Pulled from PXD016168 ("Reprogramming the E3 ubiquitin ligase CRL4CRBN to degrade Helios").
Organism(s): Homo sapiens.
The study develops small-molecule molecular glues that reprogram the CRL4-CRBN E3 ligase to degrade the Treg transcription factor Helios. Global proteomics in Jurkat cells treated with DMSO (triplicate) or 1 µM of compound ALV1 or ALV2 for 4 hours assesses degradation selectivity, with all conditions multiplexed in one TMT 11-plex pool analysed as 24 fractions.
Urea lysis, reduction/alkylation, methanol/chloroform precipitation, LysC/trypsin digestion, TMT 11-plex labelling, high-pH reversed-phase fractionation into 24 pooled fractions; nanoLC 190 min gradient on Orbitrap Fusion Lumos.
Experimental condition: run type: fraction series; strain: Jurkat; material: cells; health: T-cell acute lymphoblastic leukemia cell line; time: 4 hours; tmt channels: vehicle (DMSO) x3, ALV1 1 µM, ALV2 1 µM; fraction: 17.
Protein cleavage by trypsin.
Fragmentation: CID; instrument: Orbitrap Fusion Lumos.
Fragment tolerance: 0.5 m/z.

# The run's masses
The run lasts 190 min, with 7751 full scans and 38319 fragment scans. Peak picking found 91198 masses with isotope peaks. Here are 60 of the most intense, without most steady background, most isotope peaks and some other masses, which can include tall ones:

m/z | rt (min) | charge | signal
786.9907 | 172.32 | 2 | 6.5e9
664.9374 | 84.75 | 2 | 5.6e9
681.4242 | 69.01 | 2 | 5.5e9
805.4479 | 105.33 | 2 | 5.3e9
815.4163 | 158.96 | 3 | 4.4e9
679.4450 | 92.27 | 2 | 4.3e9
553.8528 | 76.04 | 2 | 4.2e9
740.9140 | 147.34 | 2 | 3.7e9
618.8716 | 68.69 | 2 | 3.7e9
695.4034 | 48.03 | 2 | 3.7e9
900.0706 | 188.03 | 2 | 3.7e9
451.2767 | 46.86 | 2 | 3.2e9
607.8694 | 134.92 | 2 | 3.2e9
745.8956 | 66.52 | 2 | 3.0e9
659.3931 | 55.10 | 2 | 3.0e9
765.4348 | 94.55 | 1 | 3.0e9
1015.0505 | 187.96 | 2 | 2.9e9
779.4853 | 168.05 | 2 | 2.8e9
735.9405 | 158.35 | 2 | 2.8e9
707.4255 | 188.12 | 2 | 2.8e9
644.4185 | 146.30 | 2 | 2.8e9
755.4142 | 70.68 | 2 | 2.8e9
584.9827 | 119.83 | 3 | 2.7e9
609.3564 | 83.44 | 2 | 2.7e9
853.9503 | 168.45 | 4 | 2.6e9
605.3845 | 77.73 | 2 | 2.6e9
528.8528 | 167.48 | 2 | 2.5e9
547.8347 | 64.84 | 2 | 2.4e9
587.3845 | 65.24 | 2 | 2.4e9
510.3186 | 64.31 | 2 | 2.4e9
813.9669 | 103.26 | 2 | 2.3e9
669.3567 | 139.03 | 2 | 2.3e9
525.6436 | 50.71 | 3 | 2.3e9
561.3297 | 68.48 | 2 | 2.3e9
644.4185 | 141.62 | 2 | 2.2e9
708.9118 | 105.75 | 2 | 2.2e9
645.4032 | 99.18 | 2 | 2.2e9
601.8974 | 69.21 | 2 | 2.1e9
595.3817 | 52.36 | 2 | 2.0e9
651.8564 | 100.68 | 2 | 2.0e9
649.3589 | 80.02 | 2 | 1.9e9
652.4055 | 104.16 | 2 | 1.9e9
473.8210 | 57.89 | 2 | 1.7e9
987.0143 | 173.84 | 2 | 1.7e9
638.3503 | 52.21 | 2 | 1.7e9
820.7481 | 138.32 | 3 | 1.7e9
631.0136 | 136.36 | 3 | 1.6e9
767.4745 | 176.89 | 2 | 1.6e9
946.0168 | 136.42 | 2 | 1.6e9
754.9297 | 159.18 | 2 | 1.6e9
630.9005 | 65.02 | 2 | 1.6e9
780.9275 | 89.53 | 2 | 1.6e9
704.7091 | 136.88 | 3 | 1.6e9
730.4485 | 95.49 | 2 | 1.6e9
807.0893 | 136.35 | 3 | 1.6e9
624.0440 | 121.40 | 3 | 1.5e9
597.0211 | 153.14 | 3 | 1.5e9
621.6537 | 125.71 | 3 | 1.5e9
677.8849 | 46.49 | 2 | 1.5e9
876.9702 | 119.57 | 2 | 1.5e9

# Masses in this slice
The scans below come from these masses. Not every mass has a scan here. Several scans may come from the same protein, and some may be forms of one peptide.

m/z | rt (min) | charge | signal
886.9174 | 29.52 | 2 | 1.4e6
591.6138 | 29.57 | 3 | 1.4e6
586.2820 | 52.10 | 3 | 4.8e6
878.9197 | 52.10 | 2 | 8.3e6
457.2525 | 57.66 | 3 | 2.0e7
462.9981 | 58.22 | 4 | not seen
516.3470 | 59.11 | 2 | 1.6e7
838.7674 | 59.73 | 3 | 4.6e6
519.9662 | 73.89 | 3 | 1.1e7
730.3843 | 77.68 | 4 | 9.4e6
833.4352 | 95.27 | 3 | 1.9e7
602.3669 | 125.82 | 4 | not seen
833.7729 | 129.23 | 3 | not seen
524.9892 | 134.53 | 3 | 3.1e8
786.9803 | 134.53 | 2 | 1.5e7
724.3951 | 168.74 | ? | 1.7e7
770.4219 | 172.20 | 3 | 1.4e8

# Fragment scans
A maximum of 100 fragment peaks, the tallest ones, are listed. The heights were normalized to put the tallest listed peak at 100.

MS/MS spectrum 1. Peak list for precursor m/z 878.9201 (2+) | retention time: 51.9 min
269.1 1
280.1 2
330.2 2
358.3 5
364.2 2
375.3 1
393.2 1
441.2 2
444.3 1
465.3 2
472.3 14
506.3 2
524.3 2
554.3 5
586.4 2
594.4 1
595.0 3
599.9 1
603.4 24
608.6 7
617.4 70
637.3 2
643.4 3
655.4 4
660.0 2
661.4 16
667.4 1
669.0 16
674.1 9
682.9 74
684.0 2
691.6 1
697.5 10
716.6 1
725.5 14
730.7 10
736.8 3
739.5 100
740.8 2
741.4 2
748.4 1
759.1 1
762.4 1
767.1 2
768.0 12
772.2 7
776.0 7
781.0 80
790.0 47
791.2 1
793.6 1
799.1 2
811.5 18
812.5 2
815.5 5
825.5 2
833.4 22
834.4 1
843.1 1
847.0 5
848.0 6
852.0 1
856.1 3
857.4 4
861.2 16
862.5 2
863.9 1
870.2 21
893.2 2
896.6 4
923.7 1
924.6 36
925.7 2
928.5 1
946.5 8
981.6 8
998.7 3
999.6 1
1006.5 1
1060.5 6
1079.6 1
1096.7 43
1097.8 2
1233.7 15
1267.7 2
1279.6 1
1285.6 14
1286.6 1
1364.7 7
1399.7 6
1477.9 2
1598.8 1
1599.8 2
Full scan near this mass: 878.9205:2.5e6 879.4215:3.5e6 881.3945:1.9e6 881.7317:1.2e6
What each peak is: [(280.1, "y2+"), (524.3, "y4+"), (661.4, "y5+"), (833.4, "y7+"), (946.5, "y8+"), (1060.5, "y9+"), (595.0, "y10++"), (1285.6, "y11+"), (1399.7, "y12+"), (358.3, "b1+"), (472.3, "b2+"), (697.5, "b4+"), (811.5, "b5+"), (924.6, "b6+"), (981.6, "b7+"), (1096.7, "b8+"), (1233.7, "b9+"), (617.4, "b9++"), (1364.7, "b10+"), (682.9, "b10++"), (739.5, "b11++"), (790.0, "b12++"), (815.5, "y7-H2O+"), (1267.7, "y11-H2O+"), (674.1, "b10-H2O++"), (730.7, "b11-H2O++"), (781.0, "b12-H2O++"), (896.6, "a6+"), (870.2, "parent-H2O++"), (812.5, "b5+ isotope"), (834.4, "y7+ isotope"), (925.7, "b6+ isotope"), (1097.8, "b8+ isotope"), (1286.6, "y11+ isotope")]
Suggested sequence: [+229.1629]-QNPQNIGDHMLTC[+57.0215]
Est. probability: 99%
Competing matches: none
From: Zinc finger protein 638 (ZNF638, Q14966)

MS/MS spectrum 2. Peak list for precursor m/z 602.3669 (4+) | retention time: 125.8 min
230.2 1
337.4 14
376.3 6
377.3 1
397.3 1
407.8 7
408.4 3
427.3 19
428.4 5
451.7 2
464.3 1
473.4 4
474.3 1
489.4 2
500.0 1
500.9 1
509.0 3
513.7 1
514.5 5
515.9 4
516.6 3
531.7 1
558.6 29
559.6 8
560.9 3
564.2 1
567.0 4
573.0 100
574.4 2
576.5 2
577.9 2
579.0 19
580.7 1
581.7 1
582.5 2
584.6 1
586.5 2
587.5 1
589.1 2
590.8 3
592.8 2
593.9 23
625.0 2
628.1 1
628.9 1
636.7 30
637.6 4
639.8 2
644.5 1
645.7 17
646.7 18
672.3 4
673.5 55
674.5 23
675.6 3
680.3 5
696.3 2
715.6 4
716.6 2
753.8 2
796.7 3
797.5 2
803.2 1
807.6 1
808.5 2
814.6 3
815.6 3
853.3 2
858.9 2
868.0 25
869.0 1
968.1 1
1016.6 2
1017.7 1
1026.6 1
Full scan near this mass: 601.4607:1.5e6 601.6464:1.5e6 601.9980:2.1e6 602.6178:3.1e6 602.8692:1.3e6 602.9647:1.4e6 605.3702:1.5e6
What each peak is: [(376.3, "y1+"), (576.5, "y3+"), (673.5, "y4+"), (337.4, "y4++"), (515.9, "y5++"), (646.7, "y8++"), (753.8, "y10++"), (715.6, "b5+"), (814.6, "b6+"), (1016.6, "b8+"), (509.0, "b8++"), (558.6, "b9++"), (645.7, "b11++"), (868.0, "b13++"), (636.7, "b11-H2O++"), (377.3, "y1+ isotope"), (674.5, "y4+ isotope"), (716.6, "b5+ isotope"), (1017.7, "b8+ isotope")]
Suggested sequence: [+229.1629]-TSILAVSDVSSSK[+229.1629]PSIK[+229.1629]
Est. probability: 99%
Competing matches: none
From: Zinc finger protein 638 (ZNF638, Q14966)

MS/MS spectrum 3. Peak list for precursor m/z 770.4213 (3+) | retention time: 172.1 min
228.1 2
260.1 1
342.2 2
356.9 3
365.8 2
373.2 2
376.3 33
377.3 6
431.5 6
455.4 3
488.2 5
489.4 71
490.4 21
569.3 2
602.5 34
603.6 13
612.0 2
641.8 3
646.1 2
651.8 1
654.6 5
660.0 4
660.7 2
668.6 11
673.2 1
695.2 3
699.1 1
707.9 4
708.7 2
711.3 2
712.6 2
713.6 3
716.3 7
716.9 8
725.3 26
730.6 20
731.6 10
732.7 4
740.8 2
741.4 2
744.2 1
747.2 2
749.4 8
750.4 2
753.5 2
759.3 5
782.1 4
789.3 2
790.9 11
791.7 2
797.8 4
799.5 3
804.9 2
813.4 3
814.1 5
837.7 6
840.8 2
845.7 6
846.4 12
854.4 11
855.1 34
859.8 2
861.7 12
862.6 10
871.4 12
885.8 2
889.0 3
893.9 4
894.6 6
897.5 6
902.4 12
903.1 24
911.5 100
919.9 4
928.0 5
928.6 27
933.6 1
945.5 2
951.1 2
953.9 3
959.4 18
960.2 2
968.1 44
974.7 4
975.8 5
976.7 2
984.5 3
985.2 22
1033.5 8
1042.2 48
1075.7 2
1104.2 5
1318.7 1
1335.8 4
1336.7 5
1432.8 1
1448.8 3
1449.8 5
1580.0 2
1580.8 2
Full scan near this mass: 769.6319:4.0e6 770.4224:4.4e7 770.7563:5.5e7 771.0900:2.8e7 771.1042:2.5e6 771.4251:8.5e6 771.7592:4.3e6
What each peak is: [(376.3, "y1+"), (489.4, "y2+"), (602.5, "y3+"), (730.6, "y4+"), (861.7, "y5+"), (431.5, "y5++"), (974.7, "y6+"), (871.4, "y13++"), (984.5, "y15++"), (342.2, "b3+"), (455.4, "b4+"), (813.4, "b7+"), (612.0, "b11++"), (1335.8, "b12+"), (668.6, "b12++"), (1448.8, "b13+"), (725.3, "b13++"), (790.9, "b14++"), (854.4, "b15++"), (713.6, "y4-NH3+"), (959.4, "b17-NH3++"), (902.4, "b16-H2O++ or b16-NH3++"), (377.3, "y1+ isotope"), (490.4, "y2+ isotope"), (603.6, "y3+ isotope"), (731.6, "y4+ isotope")]
Suggested sequence: NLNLNDESQHGLLMQLLK[+229.1629]
Est. probability: 99%
Competing matches: none
From: Exportin-7 (XPO7, Q9UIA9)

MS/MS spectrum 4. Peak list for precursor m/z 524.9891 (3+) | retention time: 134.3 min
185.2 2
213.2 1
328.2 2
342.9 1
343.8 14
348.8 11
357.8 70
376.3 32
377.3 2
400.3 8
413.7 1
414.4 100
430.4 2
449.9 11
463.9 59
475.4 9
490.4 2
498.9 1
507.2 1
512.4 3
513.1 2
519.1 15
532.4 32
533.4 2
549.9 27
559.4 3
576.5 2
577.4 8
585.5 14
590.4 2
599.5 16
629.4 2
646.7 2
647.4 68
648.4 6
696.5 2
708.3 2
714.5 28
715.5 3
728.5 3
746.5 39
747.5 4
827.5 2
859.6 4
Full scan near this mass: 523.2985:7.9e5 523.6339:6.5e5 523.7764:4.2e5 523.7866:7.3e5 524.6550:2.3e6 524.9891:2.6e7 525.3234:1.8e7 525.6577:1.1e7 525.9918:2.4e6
What each peak is: [(376.3, "y1+"), (475.4, "y2+"), (532.4, "y3+"), (647.4, "y4+"), (746.5, "y5+"), (859.6, "y6+"), (430.4, "y6++"), (577.4, "b3+"), (714.5, "b4+"), (357.8, "b4++"), (827.5, "b5+"), (414.4, "b5++"), (463.9, "b6++"), (549.9, "b8++"), (728.5, "y5-H2O+"), (559.4, "b3-H2O+"), (348.8, "b4-H2O++"), (512.4, "b7-H2O++"), (519.1, "parent-H2O+++"), (533.4, "y3+ isotope"), (648.4, "y4+ isotope"), (715.5, "b4+ isotope"), (747.5, "y5+ isotope")]
Suggested sequence: [+229.1629]-FLSHLVDGVK[+229.1629]
Est. probability: 99%
Competing matches: none
From: Exportin-7 (XPO7, Q9UIA9)

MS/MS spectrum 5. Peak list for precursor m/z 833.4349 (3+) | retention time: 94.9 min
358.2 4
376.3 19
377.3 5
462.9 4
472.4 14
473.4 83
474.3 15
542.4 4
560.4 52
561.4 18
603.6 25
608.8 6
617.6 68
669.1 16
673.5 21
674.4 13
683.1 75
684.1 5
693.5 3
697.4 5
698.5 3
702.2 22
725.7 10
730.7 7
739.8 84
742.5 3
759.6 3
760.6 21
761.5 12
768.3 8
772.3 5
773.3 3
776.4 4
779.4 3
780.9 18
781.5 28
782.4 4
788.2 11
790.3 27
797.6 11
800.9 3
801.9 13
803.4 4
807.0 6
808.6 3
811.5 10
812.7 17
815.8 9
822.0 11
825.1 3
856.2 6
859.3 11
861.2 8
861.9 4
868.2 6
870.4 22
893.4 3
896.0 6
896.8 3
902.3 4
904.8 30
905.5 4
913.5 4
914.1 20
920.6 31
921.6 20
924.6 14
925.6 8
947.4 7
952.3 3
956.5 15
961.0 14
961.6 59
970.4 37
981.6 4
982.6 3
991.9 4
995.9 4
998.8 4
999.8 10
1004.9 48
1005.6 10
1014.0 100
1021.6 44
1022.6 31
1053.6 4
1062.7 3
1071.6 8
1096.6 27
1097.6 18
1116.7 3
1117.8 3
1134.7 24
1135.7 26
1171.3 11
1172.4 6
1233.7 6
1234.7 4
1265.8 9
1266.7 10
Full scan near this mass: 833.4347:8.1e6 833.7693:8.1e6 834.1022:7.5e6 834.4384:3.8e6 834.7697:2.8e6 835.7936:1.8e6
Against scan 1, the neutral mass is about 741.46 Da heavier. Recurring here: that scan's b6+, b7+, b8+, b9+, b9++, b10++, b11++ and b12++. Shifted by that mass: scan 1's y2+ to 1021.6 (y7+ here), y4+ to 1265.8 (y9+ here).
What each peak is: [(376.3, "y1+"), (473.4, "y2+"), (560.4, "y3+"), (673.5, "y4+"), (760.6, "y5+"), (920.6, "y6+"), (1021.6, "y7+"), (1134.7, "y8+"), (1265.8, "y9+"), (702.2, "y10++"), (759.6, "y11++"), (788.2, "y12++"), (358.2, "b1+"), (472.4, "b2+"), (697.4, "b4+"), (811.5, "b5+"), (924.6, "b6+"), (981.6, "b7+"), (1096.6, "b8+"), (1233.7, "b9+"), (617.6, "b9++"), (683.1, "b10++"), (739.8, "b11++"), (790.3, "b12++"), (913.5, "b14++"), (970.4, "b15++"), (542.4, "y3-H2O+"), (742.5, "y5-H2O+"), (1116.7, "y8-H2O+"), (861.2, "b13-H2O++"), (961.0, "b15-H2O++"), (377.3, "y1+ isotope"), (474.3, "y2+ isotope"), (561.4, "y3+ isotope"), (761.5, "y5+ isotope"), (921.6, "y6+ isotope"), (925.6, "b6+ isotope"), (982.6, "b7+ isotope"), (1022.6, "y7+ isotope"), (1097.6, "b8+ isotope"), (1234.7, "b9+ isotope")]
Suggested sequence: [+229.1629]-QNPQNIGDHMLTC[+57.0215]SLSPK[+229.1629]
Est. probability: 99%
Competing matches: none
From: Zinc finger protein 638 (ZNF638, Q14966)

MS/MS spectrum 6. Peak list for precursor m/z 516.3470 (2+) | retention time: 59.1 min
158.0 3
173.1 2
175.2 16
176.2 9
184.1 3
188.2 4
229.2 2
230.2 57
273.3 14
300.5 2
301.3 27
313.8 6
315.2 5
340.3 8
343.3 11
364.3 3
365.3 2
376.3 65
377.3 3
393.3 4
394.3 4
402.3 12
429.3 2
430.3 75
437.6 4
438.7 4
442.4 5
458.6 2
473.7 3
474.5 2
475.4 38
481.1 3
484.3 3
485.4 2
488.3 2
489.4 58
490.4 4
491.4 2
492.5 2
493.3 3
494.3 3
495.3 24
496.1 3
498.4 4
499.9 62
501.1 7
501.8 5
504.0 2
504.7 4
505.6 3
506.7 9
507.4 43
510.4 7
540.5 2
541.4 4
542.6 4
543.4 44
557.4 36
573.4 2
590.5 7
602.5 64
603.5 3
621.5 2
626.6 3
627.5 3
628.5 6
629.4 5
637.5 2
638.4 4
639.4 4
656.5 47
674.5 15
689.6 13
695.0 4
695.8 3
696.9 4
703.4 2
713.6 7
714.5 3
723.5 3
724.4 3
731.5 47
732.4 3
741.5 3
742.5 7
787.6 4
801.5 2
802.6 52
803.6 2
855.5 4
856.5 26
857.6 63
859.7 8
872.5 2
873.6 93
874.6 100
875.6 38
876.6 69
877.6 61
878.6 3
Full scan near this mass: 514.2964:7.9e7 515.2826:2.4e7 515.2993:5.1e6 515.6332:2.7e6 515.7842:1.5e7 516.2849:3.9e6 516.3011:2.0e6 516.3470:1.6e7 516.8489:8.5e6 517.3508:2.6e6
What each peak is: nothing assigned
Suggested sequence: no confident match

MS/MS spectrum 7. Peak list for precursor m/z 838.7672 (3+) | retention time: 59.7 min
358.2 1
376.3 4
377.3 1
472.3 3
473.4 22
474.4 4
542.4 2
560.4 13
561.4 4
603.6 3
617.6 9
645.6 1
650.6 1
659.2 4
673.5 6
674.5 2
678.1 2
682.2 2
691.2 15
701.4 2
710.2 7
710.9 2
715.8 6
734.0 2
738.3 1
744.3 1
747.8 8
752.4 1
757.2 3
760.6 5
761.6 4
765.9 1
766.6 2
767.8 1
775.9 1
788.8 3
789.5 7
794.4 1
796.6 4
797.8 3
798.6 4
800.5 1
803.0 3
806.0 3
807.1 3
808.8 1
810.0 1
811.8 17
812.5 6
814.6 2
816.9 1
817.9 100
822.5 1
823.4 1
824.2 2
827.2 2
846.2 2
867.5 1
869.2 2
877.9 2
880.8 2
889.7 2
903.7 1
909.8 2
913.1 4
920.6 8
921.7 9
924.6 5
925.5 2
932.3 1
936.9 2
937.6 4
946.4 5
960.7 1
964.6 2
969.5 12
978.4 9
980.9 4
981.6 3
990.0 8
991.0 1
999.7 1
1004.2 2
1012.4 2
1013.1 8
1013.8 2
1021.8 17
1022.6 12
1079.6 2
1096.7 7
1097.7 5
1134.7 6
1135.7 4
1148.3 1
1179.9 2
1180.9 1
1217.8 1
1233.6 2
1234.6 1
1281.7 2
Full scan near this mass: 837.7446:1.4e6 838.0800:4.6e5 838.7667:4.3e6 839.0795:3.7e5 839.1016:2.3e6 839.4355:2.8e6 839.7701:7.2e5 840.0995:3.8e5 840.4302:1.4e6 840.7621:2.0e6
Relative to scan 5, this peptide measures about 16.00 Da heavier. The peaks in common include scan 5's b9++, y1+, y2+, y3+, y4+, y5+, y6+ and y8+. Shifted by that mass, divided by the ion's charge: that scan's b10++ to 691.2, b11++ to 747.8, b14++ to 921.7, b15++ to 978.4.
What each peak is: [(376.3, "y1+"), (473.4, "y2+"), (560.4, "y3+"), (673.5, "y4+"), (760.6, "y5+"), (920.6, "y6+"), (1134.7, "y8+"), (472.3, "b2+"), (924.6, "b6+"), (1096.7, "b8+"), (1233.6, "b9+"), (617.6, "b9++"), (691.2, "b10++"), (747.8, "b11++"), (921.7, "b14++"), (978.4, "b15++"), (969.5, "b15-H2O++ or b15-NH3++"), (377.3, "y1+ isotope"), (474.4, "y2+ isotope"), (561.4, "y3+ isotope"), (674.5, "y4+ isotope"), (925.5, "b6+ isotope"), (1097.7, "b8+ isotope"), (1135.7, "y8+ isotope"), (1234.6, "b9+ isotope")]
Suggested sequence: [+229.1629]-QNPQNIGDHM[+15.9949]LTC[+57.0215]SLSPK[+229.1629]
Est. probability: 99%
Competing matches: none
From: Zinc finger protein 638 (ZNF638, Q14966)

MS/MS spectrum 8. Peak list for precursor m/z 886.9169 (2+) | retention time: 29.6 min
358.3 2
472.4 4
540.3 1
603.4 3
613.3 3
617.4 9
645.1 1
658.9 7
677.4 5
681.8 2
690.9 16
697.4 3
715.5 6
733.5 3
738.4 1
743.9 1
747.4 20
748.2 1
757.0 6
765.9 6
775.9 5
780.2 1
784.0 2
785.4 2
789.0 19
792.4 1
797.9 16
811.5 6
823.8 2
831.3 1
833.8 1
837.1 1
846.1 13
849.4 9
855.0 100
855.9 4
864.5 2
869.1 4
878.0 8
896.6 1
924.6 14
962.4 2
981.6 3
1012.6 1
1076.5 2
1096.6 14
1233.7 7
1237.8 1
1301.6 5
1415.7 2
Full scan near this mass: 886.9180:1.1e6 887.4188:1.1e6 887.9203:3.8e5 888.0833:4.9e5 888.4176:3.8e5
Compared with scan 1, the neutral mass is about 15.99 Da heavier. Recurring here: scan 1's b2+, b4+, b5+, b6+, b7+, b8+, b9+ and b9++. Shifted by that mass, divided by the ion's charge: that scan's b10++ to 690.9, b11++ to 747.4, b12++ to 797.9, y5+ to 677.4, y7+ to 849.4.
What each peak is: [(677.4, "y5+"), (849.4, "y7+"), (962.4, "y8+"), (1076.5, "y9+"), (1301.6, "y11+"), (358.3, "b1+"), (472.4, "b2+"), (697.4, "b4+"), (811.5, "b5+"), (924.6, "b6+"), (981.6, "b7+"), (1096.6, "b8+"), (1233.7, "b9+"), (617.4, "b9++"), (690.9, "b10++"), (747.4, "b11++"), (797.9, "b12++"), (789.0, "b12-H2O++"), (878.0, "parent-H2O++")]
Suggested sequence: [+229.1629]-QNPQNIGDHM[+15.9949]LTC[+57.0215]
Est. probability: 99%
Competing matches: none
From: Zinc finger protein 638 (ZNF638, Q14966)

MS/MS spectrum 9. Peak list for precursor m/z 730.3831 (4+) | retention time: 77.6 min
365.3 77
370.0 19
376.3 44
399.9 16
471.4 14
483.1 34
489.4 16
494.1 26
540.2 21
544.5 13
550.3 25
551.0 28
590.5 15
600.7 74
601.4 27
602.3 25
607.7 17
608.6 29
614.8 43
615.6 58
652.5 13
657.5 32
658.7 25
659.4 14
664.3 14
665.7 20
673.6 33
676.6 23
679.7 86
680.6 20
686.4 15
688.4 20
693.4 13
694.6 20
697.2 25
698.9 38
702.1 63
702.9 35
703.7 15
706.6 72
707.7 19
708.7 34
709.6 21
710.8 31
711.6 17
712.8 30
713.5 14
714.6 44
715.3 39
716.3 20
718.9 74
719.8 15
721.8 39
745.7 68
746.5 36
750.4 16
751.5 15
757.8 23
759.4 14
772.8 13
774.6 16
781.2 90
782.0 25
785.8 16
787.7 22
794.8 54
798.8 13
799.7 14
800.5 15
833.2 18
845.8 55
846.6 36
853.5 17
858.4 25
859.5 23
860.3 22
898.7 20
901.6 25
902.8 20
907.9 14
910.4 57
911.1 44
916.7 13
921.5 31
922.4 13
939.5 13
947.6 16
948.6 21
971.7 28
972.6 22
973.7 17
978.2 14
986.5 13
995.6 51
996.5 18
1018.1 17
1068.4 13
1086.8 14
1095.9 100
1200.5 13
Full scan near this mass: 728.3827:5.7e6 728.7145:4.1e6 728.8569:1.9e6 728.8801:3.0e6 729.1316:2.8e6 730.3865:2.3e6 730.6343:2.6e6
What each peak is: nothing assigned
Suggested sequence: no confident match

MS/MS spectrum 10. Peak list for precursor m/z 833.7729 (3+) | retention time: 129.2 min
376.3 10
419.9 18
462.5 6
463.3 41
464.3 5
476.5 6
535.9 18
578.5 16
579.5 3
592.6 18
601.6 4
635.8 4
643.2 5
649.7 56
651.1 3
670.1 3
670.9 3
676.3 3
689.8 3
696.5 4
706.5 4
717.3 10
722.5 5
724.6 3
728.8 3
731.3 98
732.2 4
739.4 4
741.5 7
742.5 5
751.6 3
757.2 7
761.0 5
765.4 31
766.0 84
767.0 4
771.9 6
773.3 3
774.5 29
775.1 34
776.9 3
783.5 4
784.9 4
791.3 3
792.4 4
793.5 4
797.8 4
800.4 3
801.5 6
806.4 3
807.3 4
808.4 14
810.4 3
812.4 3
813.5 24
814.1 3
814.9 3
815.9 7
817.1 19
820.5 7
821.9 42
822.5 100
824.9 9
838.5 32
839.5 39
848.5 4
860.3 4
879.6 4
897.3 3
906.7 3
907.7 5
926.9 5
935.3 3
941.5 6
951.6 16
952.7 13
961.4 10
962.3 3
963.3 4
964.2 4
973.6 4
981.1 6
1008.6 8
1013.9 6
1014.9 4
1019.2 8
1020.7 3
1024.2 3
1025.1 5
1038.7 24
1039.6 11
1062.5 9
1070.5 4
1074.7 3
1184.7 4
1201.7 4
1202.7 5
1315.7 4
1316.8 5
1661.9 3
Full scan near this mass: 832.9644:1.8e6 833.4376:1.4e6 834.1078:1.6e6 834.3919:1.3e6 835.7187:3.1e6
What each peak is: [(376.3, "y1+"), (463.3, "y2+"), (578.5, "y3+"), (741.5, "y4+"), (838.5, "y5+"), (419.9, "y5++"), (951.6, "y6+"), (1038.7, "y7+"), (1201.7, "y8+"), (1315.7, "y9+"), (696.5, "b4+"), (783.5, "b5+"), (941.5, "b7+"), (535.9, "b8++"), (592.6, "b9++"), (649.7, "b10++"), (731.3, "b11++"), (774.5, "b12++"), (879.6, "b14++"), (961.4, "b15++"), (1062.5, "b17++"), (820.5, "y5-H2O+"), (1184.7, "y8-NH3+"), (821.9, "b13-H2O++"), (765.4, "b5-H2O+ or b12-H2O++"), (464.3, "y2+ isotope"), (1039.6, "y7+ isotope")]
Suggested sequence: [+229.1629]-VMHVSSAELNYSLPYDSK[+229.1629] with an M+1 precursor
Est. probability: 95%
Competing matches: none
From: Tyrosine-protein phosphatase non-receptor type 22 (PTPN22, Q9Y2R2)

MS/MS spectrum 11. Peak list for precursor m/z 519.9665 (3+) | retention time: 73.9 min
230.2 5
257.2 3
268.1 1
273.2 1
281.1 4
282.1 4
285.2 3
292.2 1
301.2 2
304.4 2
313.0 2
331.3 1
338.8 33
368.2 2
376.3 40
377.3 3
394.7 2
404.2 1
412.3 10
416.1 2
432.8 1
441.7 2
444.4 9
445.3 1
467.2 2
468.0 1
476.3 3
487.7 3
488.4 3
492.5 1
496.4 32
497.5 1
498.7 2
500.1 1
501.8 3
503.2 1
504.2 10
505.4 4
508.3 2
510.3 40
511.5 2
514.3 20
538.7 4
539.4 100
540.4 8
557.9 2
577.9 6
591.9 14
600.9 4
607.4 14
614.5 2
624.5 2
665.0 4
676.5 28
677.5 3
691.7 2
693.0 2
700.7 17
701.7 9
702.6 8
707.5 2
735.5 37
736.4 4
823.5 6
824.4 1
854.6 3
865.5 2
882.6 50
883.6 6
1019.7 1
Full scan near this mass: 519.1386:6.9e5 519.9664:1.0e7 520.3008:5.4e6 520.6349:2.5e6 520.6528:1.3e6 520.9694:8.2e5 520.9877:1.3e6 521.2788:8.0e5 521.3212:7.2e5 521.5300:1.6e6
What each peak is: [(376.3, "y1+"), (539.4, "y2+"), (676.5, "y3+"), (338.8, "y3++"), (823.5, "y4+"), (412.3, "y4++"), (476.3, "y5++"), (444.4, "b2+"), (607.4, "b3+"), (735.5, "b4+"), (368.2, "b4++"), (882.6, "b5+"), (441.7, "b5++"), (510.3, "b6++"), (591.9, "b7++"), (514.3, "parent-H2O+++"), (377.3, "y1+ isotope"), (445.3, "b2+ isotope"), (540.4, "y2+ isotope"), (677.5, "y3+ isotope"), (736.4, "b4+ isotope"), (824.4, "y4+ isotope"), (883.6, "b5+ isotope")]
Suggested sequence: [+229.1629]-TIYQFHYK[+229.1629]
Est. probability: 99%
Competing matches: none
From: Tyrosine-protein phosphatase non-receptor type 22 (PTPN22, Q9Y2R2)

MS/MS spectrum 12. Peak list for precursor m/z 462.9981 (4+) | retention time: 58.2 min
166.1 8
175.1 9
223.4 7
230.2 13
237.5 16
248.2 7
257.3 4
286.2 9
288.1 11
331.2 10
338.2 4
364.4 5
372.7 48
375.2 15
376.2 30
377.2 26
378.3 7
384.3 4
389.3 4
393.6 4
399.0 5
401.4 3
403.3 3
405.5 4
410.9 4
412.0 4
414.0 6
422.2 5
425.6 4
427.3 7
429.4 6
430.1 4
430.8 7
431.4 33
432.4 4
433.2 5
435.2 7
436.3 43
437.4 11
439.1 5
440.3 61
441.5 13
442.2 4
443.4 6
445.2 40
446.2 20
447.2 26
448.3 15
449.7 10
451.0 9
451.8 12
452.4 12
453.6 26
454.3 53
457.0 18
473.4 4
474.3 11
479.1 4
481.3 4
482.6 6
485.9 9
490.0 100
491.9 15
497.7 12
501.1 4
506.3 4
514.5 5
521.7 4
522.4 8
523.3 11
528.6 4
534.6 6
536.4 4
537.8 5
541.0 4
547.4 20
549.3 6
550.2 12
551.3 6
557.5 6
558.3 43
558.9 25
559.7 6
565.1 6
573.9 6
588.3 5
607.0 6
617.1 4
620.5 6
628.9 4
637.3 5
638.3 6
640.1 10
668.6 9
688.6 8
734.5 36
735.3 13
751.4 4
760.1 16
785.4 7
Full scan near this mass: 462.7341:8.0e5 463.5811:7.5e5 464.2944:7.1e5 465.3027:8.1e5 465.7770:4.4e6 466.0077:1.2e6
What each peak is: [(175.1, "y1+"), (331.2, "y2+"), (440.3, "y7++"), (490.0, "y8++"), (558.3, "y9++"), (372.7, "y9+++"), (640.1, "y10++"), (688.6, "y11++"), (491.9, "y12+++"), (474.3, "b2+"), (734.5, "b4+"), (436.3, "b5++"), (485.9, "b6++"), (760.1, "b11++")]
Suggested sequence: [+229.1629]-FPPYHVGQTFDRR
Est. probability: 99%
Competing matches: none
From: Y-box-binding protein 3 (YBX3, P16989)

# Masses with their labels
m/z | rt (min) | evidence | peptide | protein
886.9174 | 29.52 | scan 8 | [+229.1629]-QNPQNIGDHM[+15.9949]LTC[+57.0215] | ZNF638
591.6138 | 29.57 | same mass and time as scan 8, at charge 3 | [+229.1629]-QNPQNIGDHM[+15.9949]LTC[+57.0215] | ZNF638
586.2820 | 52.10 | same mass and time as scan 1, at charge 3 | [+229.1629]-QNPQNIGDHMLTC[+57.0215] | ZNF638
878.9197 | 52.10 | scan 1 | [+229.1629]-QNPQNIGDHMLTC[+57.0215] | ZNF638
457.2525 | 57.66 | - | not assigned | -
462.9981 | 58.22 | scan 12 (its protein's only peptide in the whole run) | [+229.1629]-FPPYHVGQTFDRR | YBX3 (rests on one peptide)
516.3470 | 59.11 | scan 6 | not assigned | -
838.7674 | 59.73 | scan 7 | [+229.1629]-QNPQNIGDHM[+15.9949]LTC[+57.0215]SLSPK[+229.1629] | ZNF638
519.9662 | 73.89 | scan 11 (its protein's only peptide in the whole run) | [+229.1629]-TIYQFHYK[+229.1629] | PTPN22 (rests on one peptide)
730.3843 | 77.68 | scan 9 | not assigned | -
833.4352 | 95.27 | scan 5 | [+229.1629]-QNPQNIGDHMLTC[+57.0215]SLSPK[+229.1629] | ZNF638
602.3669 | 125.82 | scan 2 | [+229.1629]-TSILAVSDVSSSK[+229.1629]PSIK[+229.1629] | ZNF638
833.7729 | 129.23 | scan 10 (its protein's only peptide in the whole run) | [+229.1629]-VMHVSSAELNYSLPYDSK[+229.1629] with an M+1 precursor | PTPN22 (rests on one peptide)
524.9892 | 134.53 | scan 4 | [+229.1629]-FLSHLVDGVK[+229.1629] | XPO7
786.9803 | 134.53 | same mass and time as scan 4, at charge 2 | [+229.1629]-FLSHLVDGVK[+229.1629] | XPO7
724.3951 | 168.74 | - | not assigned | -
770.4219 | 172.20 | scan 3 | NLNLNDESQHGLLMQLLK[+229.1629] | XPO7

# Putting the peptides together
- Scans 1, 2, 5, 7 and 8: 3 peptides of Zinc finger protein 638 (ZNF638, Q14966). These scans cover residues 1065-1082 and 1379-1395 of its 1978 residues.
- Scans 3 and 4: 2 peptides of Exportin-7 (XPO7, Q9UIA9). These scans cover residues 204-221 and 303-312 of its 1087 residues.
- Scans 10 and 11: 2 peptides of Tyrosine-protein phosphatase non-receptor type 22 (PTPN22, Q9Y2R2). These scans cover residues 184-191 and 489-506 of its 807 residues.